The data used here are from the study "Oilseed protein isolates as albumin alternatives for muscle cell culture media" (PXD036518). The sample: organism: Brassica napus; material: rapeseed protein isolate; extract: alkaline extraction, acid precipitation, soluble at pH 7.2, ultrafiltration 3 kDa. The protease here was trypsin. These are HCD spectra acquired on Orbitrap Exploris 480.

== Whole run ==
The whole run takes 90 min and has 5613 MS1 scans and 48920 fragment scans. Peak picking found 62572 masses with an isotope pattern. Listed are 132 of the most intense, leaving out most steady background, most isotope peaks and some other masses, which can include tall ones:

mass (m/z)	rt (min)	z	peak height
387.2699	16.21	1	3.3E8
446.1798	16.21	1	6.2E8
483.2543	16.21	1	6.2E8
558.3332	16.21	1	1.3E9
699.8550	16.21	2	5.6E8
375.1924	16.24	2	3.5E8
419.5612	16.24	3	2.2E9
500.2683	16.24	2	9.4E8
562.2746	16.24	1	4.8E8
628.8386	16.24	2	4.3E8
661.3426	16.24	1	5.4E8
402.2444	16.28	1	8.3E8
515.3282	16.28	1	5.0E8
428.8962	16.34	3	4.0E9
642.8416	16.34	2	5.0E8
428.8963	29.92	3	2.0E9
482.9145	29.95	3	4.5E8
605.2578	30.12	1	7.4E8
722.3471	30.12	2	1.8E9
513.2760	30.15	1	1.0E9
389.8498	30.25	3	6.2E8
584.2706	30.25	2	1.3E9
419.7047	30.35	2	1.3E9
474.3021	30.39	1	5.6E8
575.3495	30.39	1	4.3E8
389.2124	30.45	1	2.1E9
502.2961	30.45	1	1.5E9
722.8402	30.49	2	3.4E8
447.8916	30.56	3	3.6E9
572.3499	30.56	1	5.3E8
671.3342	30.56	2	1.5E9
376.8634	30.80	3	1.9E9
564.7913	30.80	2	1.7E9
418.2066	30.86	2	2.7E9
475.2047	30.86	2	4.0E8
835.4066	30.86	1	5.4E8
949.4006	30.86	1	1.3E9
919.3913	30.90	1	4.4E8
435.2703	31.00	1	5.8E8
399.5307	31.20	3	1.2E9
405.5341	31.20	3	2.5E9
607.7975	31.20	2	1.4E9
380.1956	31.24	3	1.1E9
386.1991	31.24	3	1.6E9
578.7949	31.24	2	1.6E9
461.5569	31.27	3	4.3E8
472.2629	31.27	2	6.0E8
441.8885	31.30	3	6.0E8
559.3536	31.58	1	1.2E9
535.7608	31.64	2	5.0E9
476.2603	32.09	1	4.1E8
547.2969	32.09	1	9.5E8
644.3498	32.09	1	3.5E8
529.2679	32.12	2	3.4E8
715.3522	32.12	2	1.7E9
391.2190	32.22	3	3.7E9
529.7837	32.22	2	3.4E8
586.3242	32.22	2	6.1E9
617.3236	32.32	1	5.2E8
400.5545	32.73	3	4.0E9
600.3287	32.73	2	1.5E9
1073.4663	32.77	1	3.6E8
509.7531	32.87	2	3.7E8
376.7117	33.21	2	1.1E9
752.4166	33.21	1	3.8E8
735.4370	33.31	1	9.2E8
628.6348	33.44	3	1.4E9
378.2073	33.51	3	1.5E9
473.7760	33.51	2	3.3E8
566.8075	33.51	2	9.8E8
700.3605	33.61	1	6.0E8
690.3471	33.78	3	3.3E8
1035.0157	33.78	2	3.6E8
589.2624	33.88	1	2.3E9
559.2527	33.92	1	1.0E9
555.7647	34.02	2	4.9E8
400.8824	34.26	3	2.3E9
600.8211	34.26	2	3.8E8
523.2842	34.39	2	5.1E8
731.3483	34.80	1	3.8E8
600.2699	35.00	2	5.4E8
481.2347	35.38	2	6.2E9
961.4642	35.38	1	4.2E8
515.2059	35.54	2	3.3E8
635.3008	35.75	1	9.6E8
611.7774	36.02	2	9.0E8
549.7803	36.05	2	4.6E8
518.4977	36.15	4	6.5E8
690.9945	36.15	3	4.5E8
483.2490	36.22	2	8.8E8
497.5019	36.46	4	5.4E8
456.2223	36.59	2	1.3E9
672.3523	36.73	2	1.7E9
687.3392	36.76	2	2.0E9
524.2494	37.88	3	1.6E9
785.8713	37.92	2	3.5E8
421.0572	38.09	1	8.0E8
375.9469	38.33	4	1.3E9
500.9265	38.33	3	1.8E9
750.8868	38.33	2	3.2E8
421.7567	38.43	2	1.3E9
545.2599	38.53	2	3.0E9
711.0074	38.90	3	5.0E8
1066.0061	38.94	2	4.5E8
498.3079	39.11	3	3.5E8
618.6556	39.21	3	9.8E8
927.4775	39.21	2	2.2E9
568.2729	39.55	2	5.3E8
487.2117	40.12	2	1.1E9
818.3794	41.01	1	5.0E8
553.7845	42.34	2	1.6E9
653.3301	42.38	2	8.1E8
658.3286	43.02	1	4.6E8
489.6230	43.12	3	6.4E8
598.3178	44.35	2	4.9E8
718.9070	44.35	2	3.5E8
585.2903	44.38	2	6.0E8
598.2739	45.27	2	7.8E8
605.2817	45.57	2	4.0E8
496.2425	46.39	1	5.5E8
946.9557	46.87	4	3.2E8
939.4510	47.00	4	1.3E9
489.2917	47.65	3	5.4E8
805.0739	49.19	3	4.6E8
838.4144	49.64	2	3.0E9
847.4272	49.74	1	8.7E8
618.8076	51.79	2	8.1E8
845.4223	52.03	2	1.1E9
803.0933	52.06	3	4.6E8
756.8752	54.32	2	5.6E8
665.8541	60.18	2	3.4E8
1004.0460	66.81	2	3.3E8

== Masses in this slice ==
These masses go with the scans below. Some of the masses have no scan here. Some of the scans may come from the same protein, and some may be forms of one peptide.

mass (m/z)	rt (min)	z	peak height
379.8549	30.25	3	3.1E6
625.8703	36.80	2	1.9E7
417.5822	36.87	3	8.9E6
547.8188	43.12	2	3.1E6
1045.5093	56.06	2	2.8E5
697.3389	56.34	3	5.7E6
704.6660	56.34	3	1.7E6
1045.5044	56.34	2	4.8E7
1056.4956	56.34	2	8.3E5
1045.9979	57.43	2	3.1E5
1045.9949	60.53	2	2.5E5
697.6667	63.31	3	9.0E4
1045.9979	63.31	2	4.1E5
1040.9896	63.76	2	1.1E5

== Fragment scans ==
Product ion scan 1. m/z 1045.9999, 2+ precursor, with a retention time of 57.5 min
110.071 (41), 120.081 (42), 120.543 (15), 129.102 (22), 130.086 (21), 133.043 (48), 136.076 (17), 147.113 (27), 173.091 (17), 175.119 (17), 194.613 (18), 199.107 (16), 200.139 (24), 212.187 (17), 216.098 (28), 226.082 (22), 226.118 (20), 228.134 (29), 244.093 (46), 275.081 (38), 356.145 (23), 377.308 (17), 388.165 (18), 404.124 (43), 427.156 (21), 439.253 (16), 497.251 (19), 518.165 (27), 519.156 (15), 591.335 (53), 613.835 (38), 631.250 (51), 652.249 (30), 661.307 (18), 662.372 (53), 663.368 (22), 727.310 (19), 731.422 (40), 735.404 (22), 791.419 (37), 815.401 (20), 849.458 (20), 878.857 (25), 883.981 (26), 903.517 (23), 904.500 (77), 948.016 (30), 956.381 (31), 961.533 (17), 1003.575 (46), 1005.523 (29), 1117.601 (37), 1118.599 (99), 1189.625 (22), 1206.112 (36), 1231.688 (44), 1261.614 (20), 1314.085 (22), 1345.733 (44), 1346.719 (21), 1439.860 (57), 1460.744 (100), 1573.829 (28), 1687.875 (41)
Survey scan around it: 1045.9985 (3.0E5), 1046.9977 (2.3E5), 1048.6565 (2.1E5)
Explained peaks: 147.113: y1, 591.335: y5, 662.372: y6, 791.419: y7, 904.500: y8, 1003.575: y9, 1118.599: y10, 1231.688: y11, 1345.733: y12, 1460.744: y13, 1573.829: y14, 1687.875: y15, 244.093: b2, 404.124: b3, 518.165: b4, 631.250: b5, 129.102: y1-H2O, 130.086: y1-NH3, 226.082: b2-H2O, 956.381: b8-NH3, 216.098: a2, 173.091: int AT, 200.139: int NL-CO, 228.134: int NL, 275.081: int C[Carbamidomethyl]N, 388.165: int C[Carbamidomethyl]NL, 133.043: imm(C(cam))
First choice: NEC[Carbamidomethyl]NLDNLDVLQ[Deamidated]ATETIK [near certain]
Source protein: 11S globulin (BnaA08g13680D, A0A078FMU9)

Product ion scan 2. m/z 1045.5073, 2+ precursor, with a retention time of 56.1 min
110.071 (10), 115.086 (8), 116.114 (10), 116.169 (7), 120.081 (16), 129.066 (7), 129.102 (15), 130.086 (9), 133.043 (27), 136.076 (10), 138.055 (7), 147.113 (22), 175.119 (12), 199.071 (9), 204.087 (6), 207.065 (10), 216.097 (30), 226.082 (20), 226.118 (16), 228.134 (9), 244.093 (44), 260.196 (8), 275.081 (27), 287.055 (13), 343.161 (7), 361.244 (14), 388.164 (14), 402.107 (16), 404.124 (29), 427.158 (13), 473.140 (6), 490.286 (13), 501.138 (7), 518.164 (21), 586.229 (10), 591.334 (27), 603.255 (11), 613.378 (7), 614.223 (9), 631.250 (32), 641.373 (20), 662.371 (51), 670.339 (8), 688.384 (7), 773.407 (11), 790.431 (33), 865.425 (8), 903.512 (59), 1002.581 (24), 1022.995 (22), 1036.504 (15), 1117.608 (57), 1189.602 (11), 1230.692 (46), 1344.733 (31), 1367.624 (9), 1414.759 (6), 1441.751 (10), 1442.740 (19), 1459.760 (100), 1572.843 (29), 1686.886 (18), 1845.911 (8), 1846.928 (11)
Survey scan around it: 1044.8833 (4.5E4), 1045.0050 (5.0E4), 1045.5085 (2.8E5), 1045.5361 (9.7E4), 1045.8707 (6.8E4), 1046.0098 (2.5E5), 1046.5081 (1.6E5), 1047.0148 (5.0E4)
Against scan 1, the neutral mass is about 0.99 Da lighter. The peaks in common include scan 1's b2, b3, b4, b5, y1, y5 and y6. Shifted by that mass: scan 1's y7 to 790.431, y8 to 903.512, y9 to 1002.581, y10 to 1117.608, y11 to 1230.692.
Explained peaks: 147.113: y1, 260.196: y2, 361.244: y3, 490.286: y4, 591.334: y5, 662.371: y6, 790.431: y7, 903.512: y8, 1002.581: y9, 1117.608: y10, 1230.692: y11, 1344.733: y12, 1459.760: y13, 1572.843: y14, 1686.886: y15, 1846.928: y16, 244.093: b2, 404.124: b3, 518.164: b4, 631.250: b5, 129.102: y1-H2O, 130.086: y1-NH3, 773.407: y7-NH3, 1441.751: y13-H2O, 1442.740: y13-NH3, 226.082: b2-H2O, 501.138: b4-NH3, 614.223: b5-NH3, 216.097: a2, 603.255: a5, 1036.504: p-H2O²⁺, 228.134: int NL, 275.081: int C[Carbamidomethyl]N, 343.161: int NLD, 388.164: int C[Carbamidomethyl]NL, 133.043: imm(C(cam))
First choice: NEC[Carbamidomethyl]NLDNLDVLQATETIK [near certain]
Source protein: 11S globulin (BnaA08g13680D, A0A078FMU9)

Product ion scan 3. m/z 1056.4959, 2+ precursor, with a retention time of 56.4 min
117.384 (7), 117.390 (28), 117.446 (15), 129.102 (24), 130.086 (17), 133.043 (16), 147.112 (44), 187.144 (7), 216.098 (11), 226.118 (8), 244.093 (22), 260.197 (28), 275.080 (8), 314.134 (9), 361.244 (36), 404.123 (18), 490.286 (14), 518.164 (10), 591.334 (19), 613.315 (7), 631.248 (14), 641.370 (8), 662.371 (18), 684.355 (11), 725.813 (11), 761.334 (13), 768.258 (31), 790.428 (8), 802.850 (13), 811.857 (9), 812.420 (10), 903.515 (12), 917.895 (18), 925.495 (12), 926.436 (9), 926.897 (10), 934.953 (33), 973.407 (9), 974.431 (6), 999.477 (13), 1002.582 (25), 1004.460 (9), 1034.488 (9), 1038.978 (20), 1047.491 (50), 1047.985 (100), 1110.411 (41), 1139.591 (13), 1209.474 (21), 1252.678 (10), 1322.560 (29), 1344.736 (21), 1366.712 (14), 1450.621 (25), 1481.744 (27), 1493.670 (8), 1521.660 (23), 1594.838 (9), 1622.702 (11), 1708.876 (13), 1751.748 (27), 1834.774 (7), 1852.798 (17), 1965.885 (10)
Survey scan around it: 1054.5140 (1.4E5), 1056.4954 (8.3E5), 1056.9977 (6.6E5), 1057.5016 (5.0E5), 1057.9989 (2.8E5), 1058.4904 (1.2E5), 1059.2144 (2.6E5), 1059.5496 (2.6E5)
Explained peaks: -
First choice: unidentified

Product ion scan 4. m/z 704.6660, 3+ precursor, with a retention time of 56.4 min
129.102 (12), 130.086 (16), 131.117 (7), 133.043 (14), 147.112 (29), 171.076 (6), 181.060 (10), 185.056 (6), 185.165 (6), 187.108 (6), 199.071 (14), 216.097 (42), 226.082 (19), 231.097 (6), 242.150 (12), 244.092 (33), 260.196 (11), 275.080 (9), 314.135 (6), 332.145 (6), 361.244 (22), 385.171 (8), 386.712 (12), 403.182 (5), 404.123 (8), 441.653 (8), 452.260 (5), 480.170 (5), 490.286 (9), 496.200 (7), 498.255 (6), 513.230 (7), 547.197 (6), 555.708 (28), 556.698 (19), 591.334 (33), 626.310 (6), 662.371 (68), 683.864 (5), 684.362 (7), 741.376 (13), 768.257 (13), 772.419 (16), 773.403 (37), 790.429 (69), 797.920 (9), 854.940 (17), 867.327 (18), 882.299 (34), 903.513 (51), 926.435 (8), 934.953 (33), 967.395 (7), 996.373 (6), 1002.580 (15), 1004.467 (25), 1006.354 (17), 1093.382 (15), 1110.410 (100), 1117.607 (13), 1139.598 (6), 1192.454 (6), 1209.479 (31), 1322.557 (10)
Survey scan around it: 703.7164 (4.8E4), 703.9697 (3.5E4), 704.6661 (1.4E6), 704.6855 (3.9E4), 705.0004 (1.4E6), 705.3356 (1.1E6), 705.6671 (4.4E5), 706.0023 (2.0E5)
Relative to scan 2, this peptide measures about 21.98 Da heavier. The peaks in common include that scan's y3, y4, y5, y6, y7, y8, y9 and y10.
Explained peaks: 147.112: y1, 260.196: y2, 361.244: y3, 490.286: y4, 591.334: y5, 662.371: y6, 790.429: y7, 903.513: y8, 452.260: y8²⁺, 1002.580: y9, 1117.607: y10, 741.376: y13²⁺, 797.920: y14²⁺, 854.940: y15²⁺, 934.953: y16²⁺, 244.092: b2, 404.123: b3, 768.257: b6, 882.299: b7, 1110.410: b9, 1209.479: b10, 1322.557: b11, 129.102: y1-H2O, 130.086: y1-NH3, 772.419: y7-H2O, 773.403: y7-NH3, 386.712: y7-H2O²⁺, 926.435: y16-NH3²⁺, 226.082: b2-H2O, 1093.382: b9-NH3, 1192.454: b10-NH3, 216.097: a2, 231.097: int TE, 242.150: int LQ, 275.080: int C[Carbamidomethyl]N, 314.135: int TET-H2O, 332.145: int TET, 403.182: int ATET, 480.170: int D[Cation:Na]NLD, 133.043: imm(C(cam))
First choice: NEC[Carbamidomethyl]NLDNLDVLQATETIK + a sodium ion in place of a proton (+21.982 Da) (site open) [very likely]
Source protein: 11S globulin (BnaA08g13680D, A0A078FMU9)

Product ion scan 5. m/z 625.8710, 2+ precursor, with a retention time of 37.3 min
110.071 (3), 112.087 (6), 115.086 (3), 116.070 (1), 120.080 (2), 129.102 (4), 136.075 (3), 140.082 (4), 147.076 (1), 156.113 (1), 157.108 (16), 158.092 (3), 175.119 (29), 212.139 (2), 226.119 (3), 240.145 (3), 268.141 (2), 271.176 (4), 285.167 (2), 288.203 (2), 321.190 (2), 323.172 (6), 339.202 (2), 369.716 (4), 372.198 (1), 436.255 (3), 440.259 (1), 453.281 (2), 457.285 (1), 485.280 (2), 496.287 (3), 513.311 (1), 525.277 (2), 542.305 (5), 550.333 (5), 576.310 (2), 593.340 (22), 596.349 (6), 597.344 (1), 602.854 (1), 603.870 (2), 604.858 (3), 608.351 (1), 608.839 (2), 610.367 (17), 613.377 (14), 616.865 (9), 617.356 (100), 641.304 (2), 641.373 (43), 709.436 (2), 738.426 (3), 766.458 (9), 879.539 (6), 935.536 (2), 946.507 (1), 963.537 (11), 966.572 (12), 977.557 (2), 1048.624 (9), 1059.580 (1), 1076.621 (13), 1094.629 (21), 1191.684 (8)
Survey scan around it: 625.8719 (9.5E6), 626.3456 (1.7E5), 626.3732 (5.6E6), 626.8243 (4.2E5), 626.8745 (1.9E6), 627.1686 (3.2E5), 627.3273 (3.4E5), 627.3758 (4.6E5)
Explained peaks: 175.119: y1, 288.203: y2, 513.311: y4, 610.367: y5, 709.436: y6, 766.458: y7, 879.539: y8, 966.572: y9, 1094.629: y10, 285.167: b2, 372.198: b3, 485.280: b4, 542.305: b5, 641.373: b6, 321.190: b6²⁺, 738.426: b7, 369.716: b7²⁺, 963.537: b9, 1076.621: b10, 157.108: y1-H2O, 158.092: y1-NH3, 271.176: y2-NH3, 496.287: y4-NH3, 593.340: y5-NH3, 268.141: b2-NH3, 525.277: b5-NH3, 946.507: b9-NH3, 457.285: a4, 613.377: a6, 935.536: a9, 1048.624: a10, 616.865: p-H2O²⁺, 617.356: p-NH3²⁺, 226.119: int PQ, 323.172: int PPQ, 339.202: int PQL, 436.255: int PPQL, 112.087: imm(R-NH3)
First choice: RQSLGVPPQLR [near certain]
Source protein: 11S globulin (BnaA08g13680D, A0A078FMU9)

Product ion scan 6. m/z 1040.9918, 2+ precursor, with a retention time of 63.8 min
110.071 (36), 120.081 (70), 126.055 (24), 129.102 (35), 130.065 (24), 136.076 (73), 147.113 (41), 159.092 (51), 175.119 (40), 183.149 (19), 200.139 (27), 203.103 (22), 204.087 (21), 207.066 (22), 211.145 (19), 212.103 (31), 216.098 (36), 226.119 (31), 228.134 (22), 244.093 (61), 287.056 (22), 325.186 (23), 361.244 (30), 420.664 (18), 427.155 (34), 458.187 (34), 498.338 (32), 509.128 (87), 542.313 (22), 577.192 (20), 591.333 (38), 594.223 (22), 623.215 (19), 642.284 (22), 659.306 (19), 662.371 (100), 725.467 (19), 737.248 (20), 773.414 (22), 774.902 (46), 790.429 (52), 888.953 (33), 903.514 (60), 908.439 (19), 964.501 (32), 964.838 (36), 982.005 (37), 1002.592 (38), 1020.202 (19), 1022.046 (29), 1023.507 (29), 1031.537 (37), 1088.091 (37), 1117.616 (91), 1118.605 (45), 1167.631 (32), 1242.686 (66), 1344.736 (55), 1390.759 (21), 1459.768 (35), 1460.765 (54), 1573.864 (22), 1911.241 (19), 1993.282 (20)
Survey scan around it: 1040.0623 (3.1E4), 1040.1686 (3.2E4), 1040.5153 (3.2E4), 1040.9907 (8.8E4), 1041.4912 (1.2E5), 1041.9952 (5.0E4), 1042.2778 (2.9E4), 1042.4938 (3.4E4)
Relative to scan 2, this peptide measures about 9.03 Da lighter. The peaks in common include that scan's y5, y6, y7, y8, y9, y10, y12 and y13. Moved by the same mass: scan 2's b4 to 509.128.
Explained peaks: 147.113: y1, 361.244: y3, 591.333: y5, 662.371: y6, 790.429: y7, 903.514: y8, 1002.592: y9, 1117.616: y10, 1344.736: y12, 1459.768: y13, 244.093: b2, 509.128: b4, 737.248: b6, 129.102: y1-H2O, 773.414: y7-NH3, 216.098: a2, 458.187: int DNLD, 1460.765: y13 iso1
First choice: NEC[Trioxidation]NLDNLDVLQATETIK [very likely]
Source protein: 11S globulin (BnaA08g13680D, A0A078FMU9)

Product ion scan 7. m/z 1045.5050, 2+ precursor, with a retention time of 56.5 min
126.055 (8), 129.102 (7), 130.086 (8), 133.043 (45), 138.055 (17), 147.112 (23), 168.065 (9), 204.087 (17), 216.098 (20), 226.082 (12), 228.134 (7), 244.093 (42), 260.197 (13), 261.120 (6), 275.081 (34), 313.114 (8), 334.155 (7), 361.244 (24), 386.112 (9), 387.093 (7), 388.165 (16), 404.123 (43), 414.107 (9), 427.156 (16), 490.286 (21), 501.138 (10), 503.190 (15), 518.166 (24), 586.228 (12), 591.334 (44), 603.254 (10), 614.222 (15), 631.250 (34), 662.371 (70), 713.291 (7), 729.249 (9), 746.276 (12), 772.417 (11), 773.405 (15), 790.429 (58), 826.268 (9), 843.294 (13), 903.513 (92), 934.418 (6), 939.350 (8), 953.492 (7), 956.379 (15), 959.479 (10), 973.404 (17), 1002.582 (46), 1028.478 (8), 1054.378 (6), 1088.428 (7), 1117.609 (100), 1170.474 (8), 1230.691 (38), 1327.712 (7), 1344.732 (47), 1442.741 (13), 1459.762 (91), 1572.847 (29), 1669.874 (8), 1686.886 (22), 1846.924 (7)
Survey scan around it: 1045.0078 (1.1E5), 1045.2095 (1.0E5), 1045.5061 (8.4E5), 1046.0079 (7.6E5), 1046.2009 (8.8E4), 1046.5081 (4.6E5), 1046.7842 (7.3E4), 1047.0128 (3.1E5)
Same precursor as scan 2 and at about the same time. Shared peaks include scan 2's y9, y10, y11, y12, y13, y14, y15 and y16.
Explained peaks: 147.112: y1, 260.197: y2, 361.244: y3, 490.286: y4, 591.334: y5, 662.371: y6, 790.429: y7, 903.513: y8, 1002.582: y9, 1117.609: y10, 1230.691: y11, 1344.732: y12, 1459.762: y13, 1572.847: y14, 1686.886: y15, 1846.924: y16, 244.093: b2, 404.123: b3, 518.166: b4, 631.250: b5, 746.276: b6, 973.404: b8, 1088.428: b9, 129.102: y1-H2O, 130.086: y1-NH3, 772.417: y7-H2O, 773.405: y7-NH3, 1327.712: y12-NH3, 1442.741: y13-NH3, 1669.874: y15-NH3, 226.082: b2-H2O, 386.112: b3-H2O, 387.093: b3-NH3, 501.138: b4-NH3, 614.222: b5-NH3, 729.249: b6-NH3, 843.294: b7-NH3, 956.379: b8-NH3, 1170.474: b10-NH3, 216.098: a2, 603.254: a5, 228.134: int NL, 275.081: int C[Carbamidomethyl]N, 388.165: int C[Carbamidomethyl]NL, 503.190: int C[Carbamidomethyl]NLD, 133.043: imm(C(cam))
First choice: NEC[Carbamidomethyl]NLDNLDVLQATETIK [near certain]
Source protein: 11S globulin (BnaA08g13680D, A0A078FMU9)

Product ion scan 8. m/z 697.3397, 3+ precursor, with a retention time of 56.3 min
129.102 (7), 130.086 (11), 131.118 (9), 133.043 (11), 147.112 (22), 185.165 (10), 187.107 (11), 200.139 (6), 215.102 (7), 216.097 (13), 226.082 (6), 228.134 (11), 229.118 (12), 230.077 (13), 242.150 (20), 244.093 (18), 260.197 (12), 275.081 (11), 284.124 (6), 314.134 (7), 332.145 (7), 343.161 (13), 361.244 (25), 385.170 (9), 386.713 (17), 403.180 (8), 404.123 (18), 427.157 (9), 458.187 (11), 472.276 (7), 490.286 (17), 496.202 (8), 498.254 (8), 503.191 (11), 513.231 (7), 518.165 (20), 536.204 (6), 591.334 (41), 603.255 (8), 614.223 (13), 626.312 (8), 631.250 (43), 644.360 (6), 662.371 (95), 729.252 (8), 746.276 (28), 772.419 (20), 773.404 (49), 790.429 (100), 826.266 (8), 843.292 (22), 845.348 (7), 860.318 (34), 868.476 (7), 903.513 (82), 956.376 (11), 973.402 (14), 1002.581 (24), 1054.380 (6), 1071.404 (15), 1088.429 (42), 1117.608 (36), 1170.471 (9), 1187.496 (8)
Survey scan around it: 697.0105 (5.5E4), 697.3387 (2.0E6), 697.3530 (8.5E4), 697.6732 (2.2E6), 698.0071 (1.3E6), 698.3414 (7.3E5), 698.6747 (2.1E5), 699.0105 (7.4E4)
The same neutral mass as scan 7, in a different charge state and at about the same time. Shared peaks include scan 7's y3, y4, y5, y6, y7, y8, y9 and y10.
Explained peaks: 147.112: y1, 260.197: y2, 361.244: y3, 490.286: y4, 591.334: y5, 662.371: y6, 790.429: y7, 903.513: y8, 1002.581: y9, 1117.608: y10, 244.093: b2, 404.123: b3, 518.165: b4, 631.250: b5, 746.276: b6, 860.318: b7, 973.402: b8, 1088.429: b9, 1187.496: b10, 129.102: y1-H2O, 130.086: y1-NH3, 472.276: y4-H2O, 644.360: y6-H2O, 772.419: y7-H2O, 773.404: y7-NH3, 386.713: y7-H2O²⁺, 226.082: b2-H2O, 614.223: b5-NH3, 729.252: b6-NH3, 843.292: b7-NH3, 956.376: b8-NH3, 1071.404: b9-NH3, 1170.471: b10-NH3, 216.097: a2, 603.255: a5, 187.107: int DV-CO, 200.139: int NL-CO, 215.102: int DV, 228.134: int NL, 229.118: int LD, 230.077: int DN, 242.150: int LQ, 275.081: int C[Carbamidomethyl]N, 314.134: int TET-H2O, 332.145: int TET, 343.161: int NLD, 403.180: int ATET, 458.187: int DNLD, 503.191: int C[Carbamidomethyl]NLD, 133.043: imm(C(cam))
First choice: NEC[Carbamidomethyl]NLDNLDVLQATETIK [near certain]
Source protein: 11S globulin (BnaA08g13680D, A0A078FMU9)

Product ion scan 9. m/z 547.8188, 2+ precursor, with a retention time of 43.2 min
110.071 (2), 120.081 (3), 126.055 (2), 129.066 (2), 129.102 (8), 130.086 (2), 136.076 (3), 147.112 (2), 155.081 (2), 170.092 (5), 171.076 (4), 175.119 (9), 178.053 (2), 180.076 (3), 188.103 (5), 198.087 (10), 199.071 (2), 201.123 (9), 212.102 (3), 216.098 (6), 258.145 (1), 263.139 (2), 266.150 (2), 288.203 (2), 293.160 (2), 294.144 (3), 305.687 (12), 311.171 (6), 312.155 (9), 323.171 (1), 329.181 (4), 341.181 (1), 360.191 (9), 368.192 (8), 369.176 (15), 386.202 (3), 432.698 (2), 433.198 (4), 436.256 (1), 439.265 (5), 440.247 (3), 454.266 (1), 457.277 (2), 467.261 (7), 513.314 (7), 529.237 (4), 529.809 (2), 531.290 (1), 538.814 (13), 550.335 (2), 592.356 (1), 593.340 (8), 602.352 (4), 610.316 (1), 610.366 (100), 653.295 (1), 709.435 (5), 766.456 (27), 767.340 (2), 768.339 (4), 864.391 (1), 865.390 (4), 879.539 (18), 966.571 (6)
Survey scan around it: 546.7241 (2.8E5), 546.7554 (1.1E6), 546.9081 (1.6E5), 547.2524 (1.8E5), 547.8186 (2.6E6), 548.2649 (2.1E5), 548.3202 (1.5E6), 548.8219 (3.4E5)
Against scan 5, this peptide measures about 156.10 Da lighter. The peaks in common include scan 5's y1, y2, y4, y5, y6, y7, y8 and y9. Shifted by that mass: scan 5's b3 to 216.098 (b2 here), b4 to 329.181 (b3 here), b5 to 386.202 (b4 here).
Explained peaks: 175.119: y1, 288.203: y2, 513.314: y4, 610.366: y5, 305.687: y5²⁺, 709.435: y6, 766.456: y7, 879.539: y8, 966.571: y9, 216.098: b2, 329.181: b3, 386.202: b4, 593.340: y5-NH3, 198.087: b2-H2O, 199.071: b2-NH3, 311.171: b3-H2O, 312.155: b3-NH3, 368.192: b4-H2O, 369.176: b4-NH3, 467.261: b5-H2O, 188.103: a2, 538.814: p-H2O²⁺, 201.123: int SL, 258.145: int SLG, 323.171: int PPQ, 436.256: int PPQL
First choice: QSLGVPPQLR [near certain]
Source protein: 11S globulin (BnaA08g13680D, A0A078FMU9)

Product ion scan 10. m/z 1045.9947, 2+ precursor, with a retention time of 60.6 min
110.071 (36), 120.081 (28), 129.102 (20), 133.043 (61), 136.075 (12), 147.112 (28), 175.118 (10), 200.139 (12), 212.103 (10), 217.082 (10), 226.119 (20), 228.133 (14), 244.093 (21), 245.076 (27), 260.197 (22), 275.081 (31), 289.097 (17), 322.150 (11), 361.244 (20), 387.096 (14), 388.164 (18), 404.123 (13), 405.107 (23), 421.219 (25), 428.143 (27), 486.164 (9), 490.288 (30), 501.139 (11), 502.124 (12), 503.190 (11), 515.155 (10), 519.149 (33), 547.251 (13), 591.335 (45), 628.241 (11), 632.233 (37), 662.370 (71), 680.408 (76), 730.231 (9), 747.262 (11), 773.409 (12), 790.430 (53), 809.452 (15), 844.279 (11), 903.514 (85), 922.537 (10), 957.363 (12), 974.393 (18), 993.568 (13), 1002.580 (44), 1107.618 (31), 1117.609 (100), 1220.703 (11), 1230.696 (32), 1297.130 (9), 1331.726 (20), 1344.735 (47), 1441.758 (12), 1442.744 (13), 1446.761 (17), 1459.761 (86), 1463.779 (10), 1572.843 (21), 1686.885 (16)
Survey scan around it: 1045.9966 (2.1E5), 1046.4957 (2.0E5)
The same precursor as scan 1, but 3 min later. A modification may sit on another residue here, which would move the fragments between the two sites. Shared peaks include that scan's y1, y5 and y6.
Explained peaks: 147.112: y1, 260.197: y2, 361.244: y3, 490.288: y4, 591.335: y5, 662.370: y6, 790.430: y7, 903.514: y8, 1002.580: y9, 1117.609: y10, 1230.696: y11, 1344.735: y12, 1459.761: y13, 1572.843: y14, 1686.885: y15, 245.076: b2, 405.107: b3, 519.149: b4, 632.233: b5, 747.262: b6, 974.393: b8, 129.102: y1-H2O, 773.409: y7-NH3, 1441.758: y13-H2O, 1442.744: y13-NH3, 387.096: b3-H2O, 501.139: b4-H2O, 502.124: b4-NH3, 730.231: b6-NH3, 844.279: b7-NH3, 957.363: b8-NH3, 217.082: a2, 200.139: int NL-CO, 228.133: int NL, 275.081: int C[Carbamidomethyl]N, 388.164: int C[Carbamidomethyl]NL, 404.123: int EC[Carbamidomethyl]N, 503.190: int C[Carbamidomethyl]NLD, 133.043: imm(C(cam))
First choice: N[Deamidated]EC[Carbamidomethyl]NLDNLDVLQATETIK [very likely]; alternatively NEC[Carbamidomethyl]N[Deamidated]LDNLDVLQATETIK [long shot]
Source protein: 11S globulin (BnaA08g13680D, A0A078FMU9)

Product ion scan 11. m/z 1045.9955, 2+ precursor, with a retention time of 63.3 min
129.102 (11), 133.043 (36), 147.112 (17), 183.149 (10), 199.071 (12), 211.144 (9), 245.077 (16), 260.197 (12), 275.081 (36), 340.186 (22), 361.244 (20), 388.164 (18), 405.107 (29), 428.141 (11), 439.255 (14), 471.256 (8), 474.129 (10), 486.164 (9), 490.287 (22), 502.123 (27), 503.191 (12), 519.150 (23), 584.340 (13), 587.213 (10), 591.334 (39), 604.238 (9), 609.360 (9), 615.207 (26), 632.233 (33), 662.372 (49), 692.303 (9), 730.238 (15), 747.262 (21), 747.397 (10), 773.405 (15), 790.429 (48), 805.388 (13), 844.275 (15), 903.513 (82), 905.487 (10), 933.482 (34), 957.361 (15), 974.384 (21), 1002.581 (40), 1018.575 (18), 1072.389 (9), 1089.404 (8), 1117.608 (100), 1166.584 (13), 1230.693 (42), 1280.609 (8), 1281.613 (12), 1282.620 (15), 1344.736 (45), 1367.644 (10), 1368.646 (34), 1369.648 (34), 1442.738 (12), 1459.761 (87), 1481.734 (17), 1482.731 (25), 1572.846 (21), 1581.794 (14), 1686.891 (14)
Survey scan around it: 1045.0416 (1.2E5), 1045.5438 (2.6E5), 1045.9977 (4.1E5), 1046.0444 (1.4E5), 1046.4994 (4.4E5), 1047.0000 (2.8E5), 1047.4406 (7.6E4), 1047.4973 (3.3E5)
Same precursor as scan 10, but 3 min later. Recurring here: that scan's y8, y9, y10, y11, y12, y13, y14 and y15.
Explained peaks: 147.112: y1, 260.197: y2, 361.244: y3, 490.287: y4, 591.334: y5, 662.372: y6, 790.429: y7, 903.513: y8, 1002.581: y9, 1117.608: y10, 1230.693: y11, 1344.736: y12, 1459.761: y13, 1572.846: y14, 1686.891: y15, 245.077: b2, 405.107: b3, 519.150: b4, 632.233: b5, 747.262: b6, 974.384: b8, 1089.404: b9, 129.102: y1-H2O, 773.405: y7-NH3, 1442.738: y13-NH3, 502.123: b4-NH3, 615.207: b5-NH3, 730.238: b6-NH3, 844.275: b7-NH3, 957.361: b8-NH3, 1072.389: b9-NH3, 604.238: a5, 275.081: int C[Carbamidomethyl]N, 388.164: int C[Carbamidomethyl]NL, 503.191: int C[Carbamidomethyl]NLD, 133.043: imm(C(cam))
First choice: N[Deamidated]EC[Carbamidomethyl]NLDNLDVLQATETIK [very likely]
Source protein: 11S globulin (BnaA08g13680D, A0A078FMU9)

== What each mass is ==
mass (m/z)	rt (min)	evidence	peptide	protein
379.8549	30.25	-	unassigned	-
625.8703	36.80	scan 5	RQSLGVPPQLR	11S globulin (A0A078FMU9)
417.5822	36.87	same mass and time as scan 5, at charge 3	RQSLGVPPQLR	11S globulin (A0A078FMU9)
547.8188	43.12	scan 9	QSLGVPPQLR	11S globulin (A0A078FMU9)
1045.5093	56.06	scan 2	NEC[Carbamidomethyl]NLDNLDVLQATETIK	11S globulin (A0A078FMU9)
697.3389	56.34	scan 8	NEC[Carbamidomethyl]NLDNLDVLQATETIK	11S globulin (A0A078FMU9)
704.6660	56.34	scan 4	NEC[Carbamidomethyl]NLDNLDVLQATETIK with a sodium ion in place of a proton (+21.982 Da) (unlocalised)	11S globulin (A0A078FMU9)
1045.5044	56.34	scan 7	NEC[Carbamidomethyl]NLDNLDVLQATETIK	11S globulin (A0A078FMU9)
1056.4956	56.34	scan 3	unassigned	-
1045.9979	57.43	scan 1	NEC[Carbamidomethyl]NLDNLDVLQ[Deamidated]ATETIK	11S globulin (A0A078FMU9)
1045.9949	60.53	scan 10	N[Deamidated]EC[Carbamidomethyl]NLDNLDVLQATETIK (site uncertain)	11S globulin (A0A078FMU9)
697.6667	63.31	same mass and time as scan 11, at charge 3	N[Deamidated]EC[Carbamidomethyl]NLDNLDVLQATETIK	11S globulin (A0A078FMU9)
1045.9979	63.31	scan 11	N[Deamidated]EC[Carbamidomethyl]NLDNLDVLQATETIK	11S globulin (A0A078FMU9)
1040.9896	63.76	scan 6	NEC[Trioxidation]NLDNLDVLQATETIK	11S globulin (A0A078FMU9)

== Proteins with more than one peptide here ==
- Scans 1, 2, 4, 5, 6, 7, 8, 9, 10 and 11: 3 peptides of 11S globulin (BnaA08g13680D, A0A078FMU9). These scans cover residues 24-52 of its 493 residues.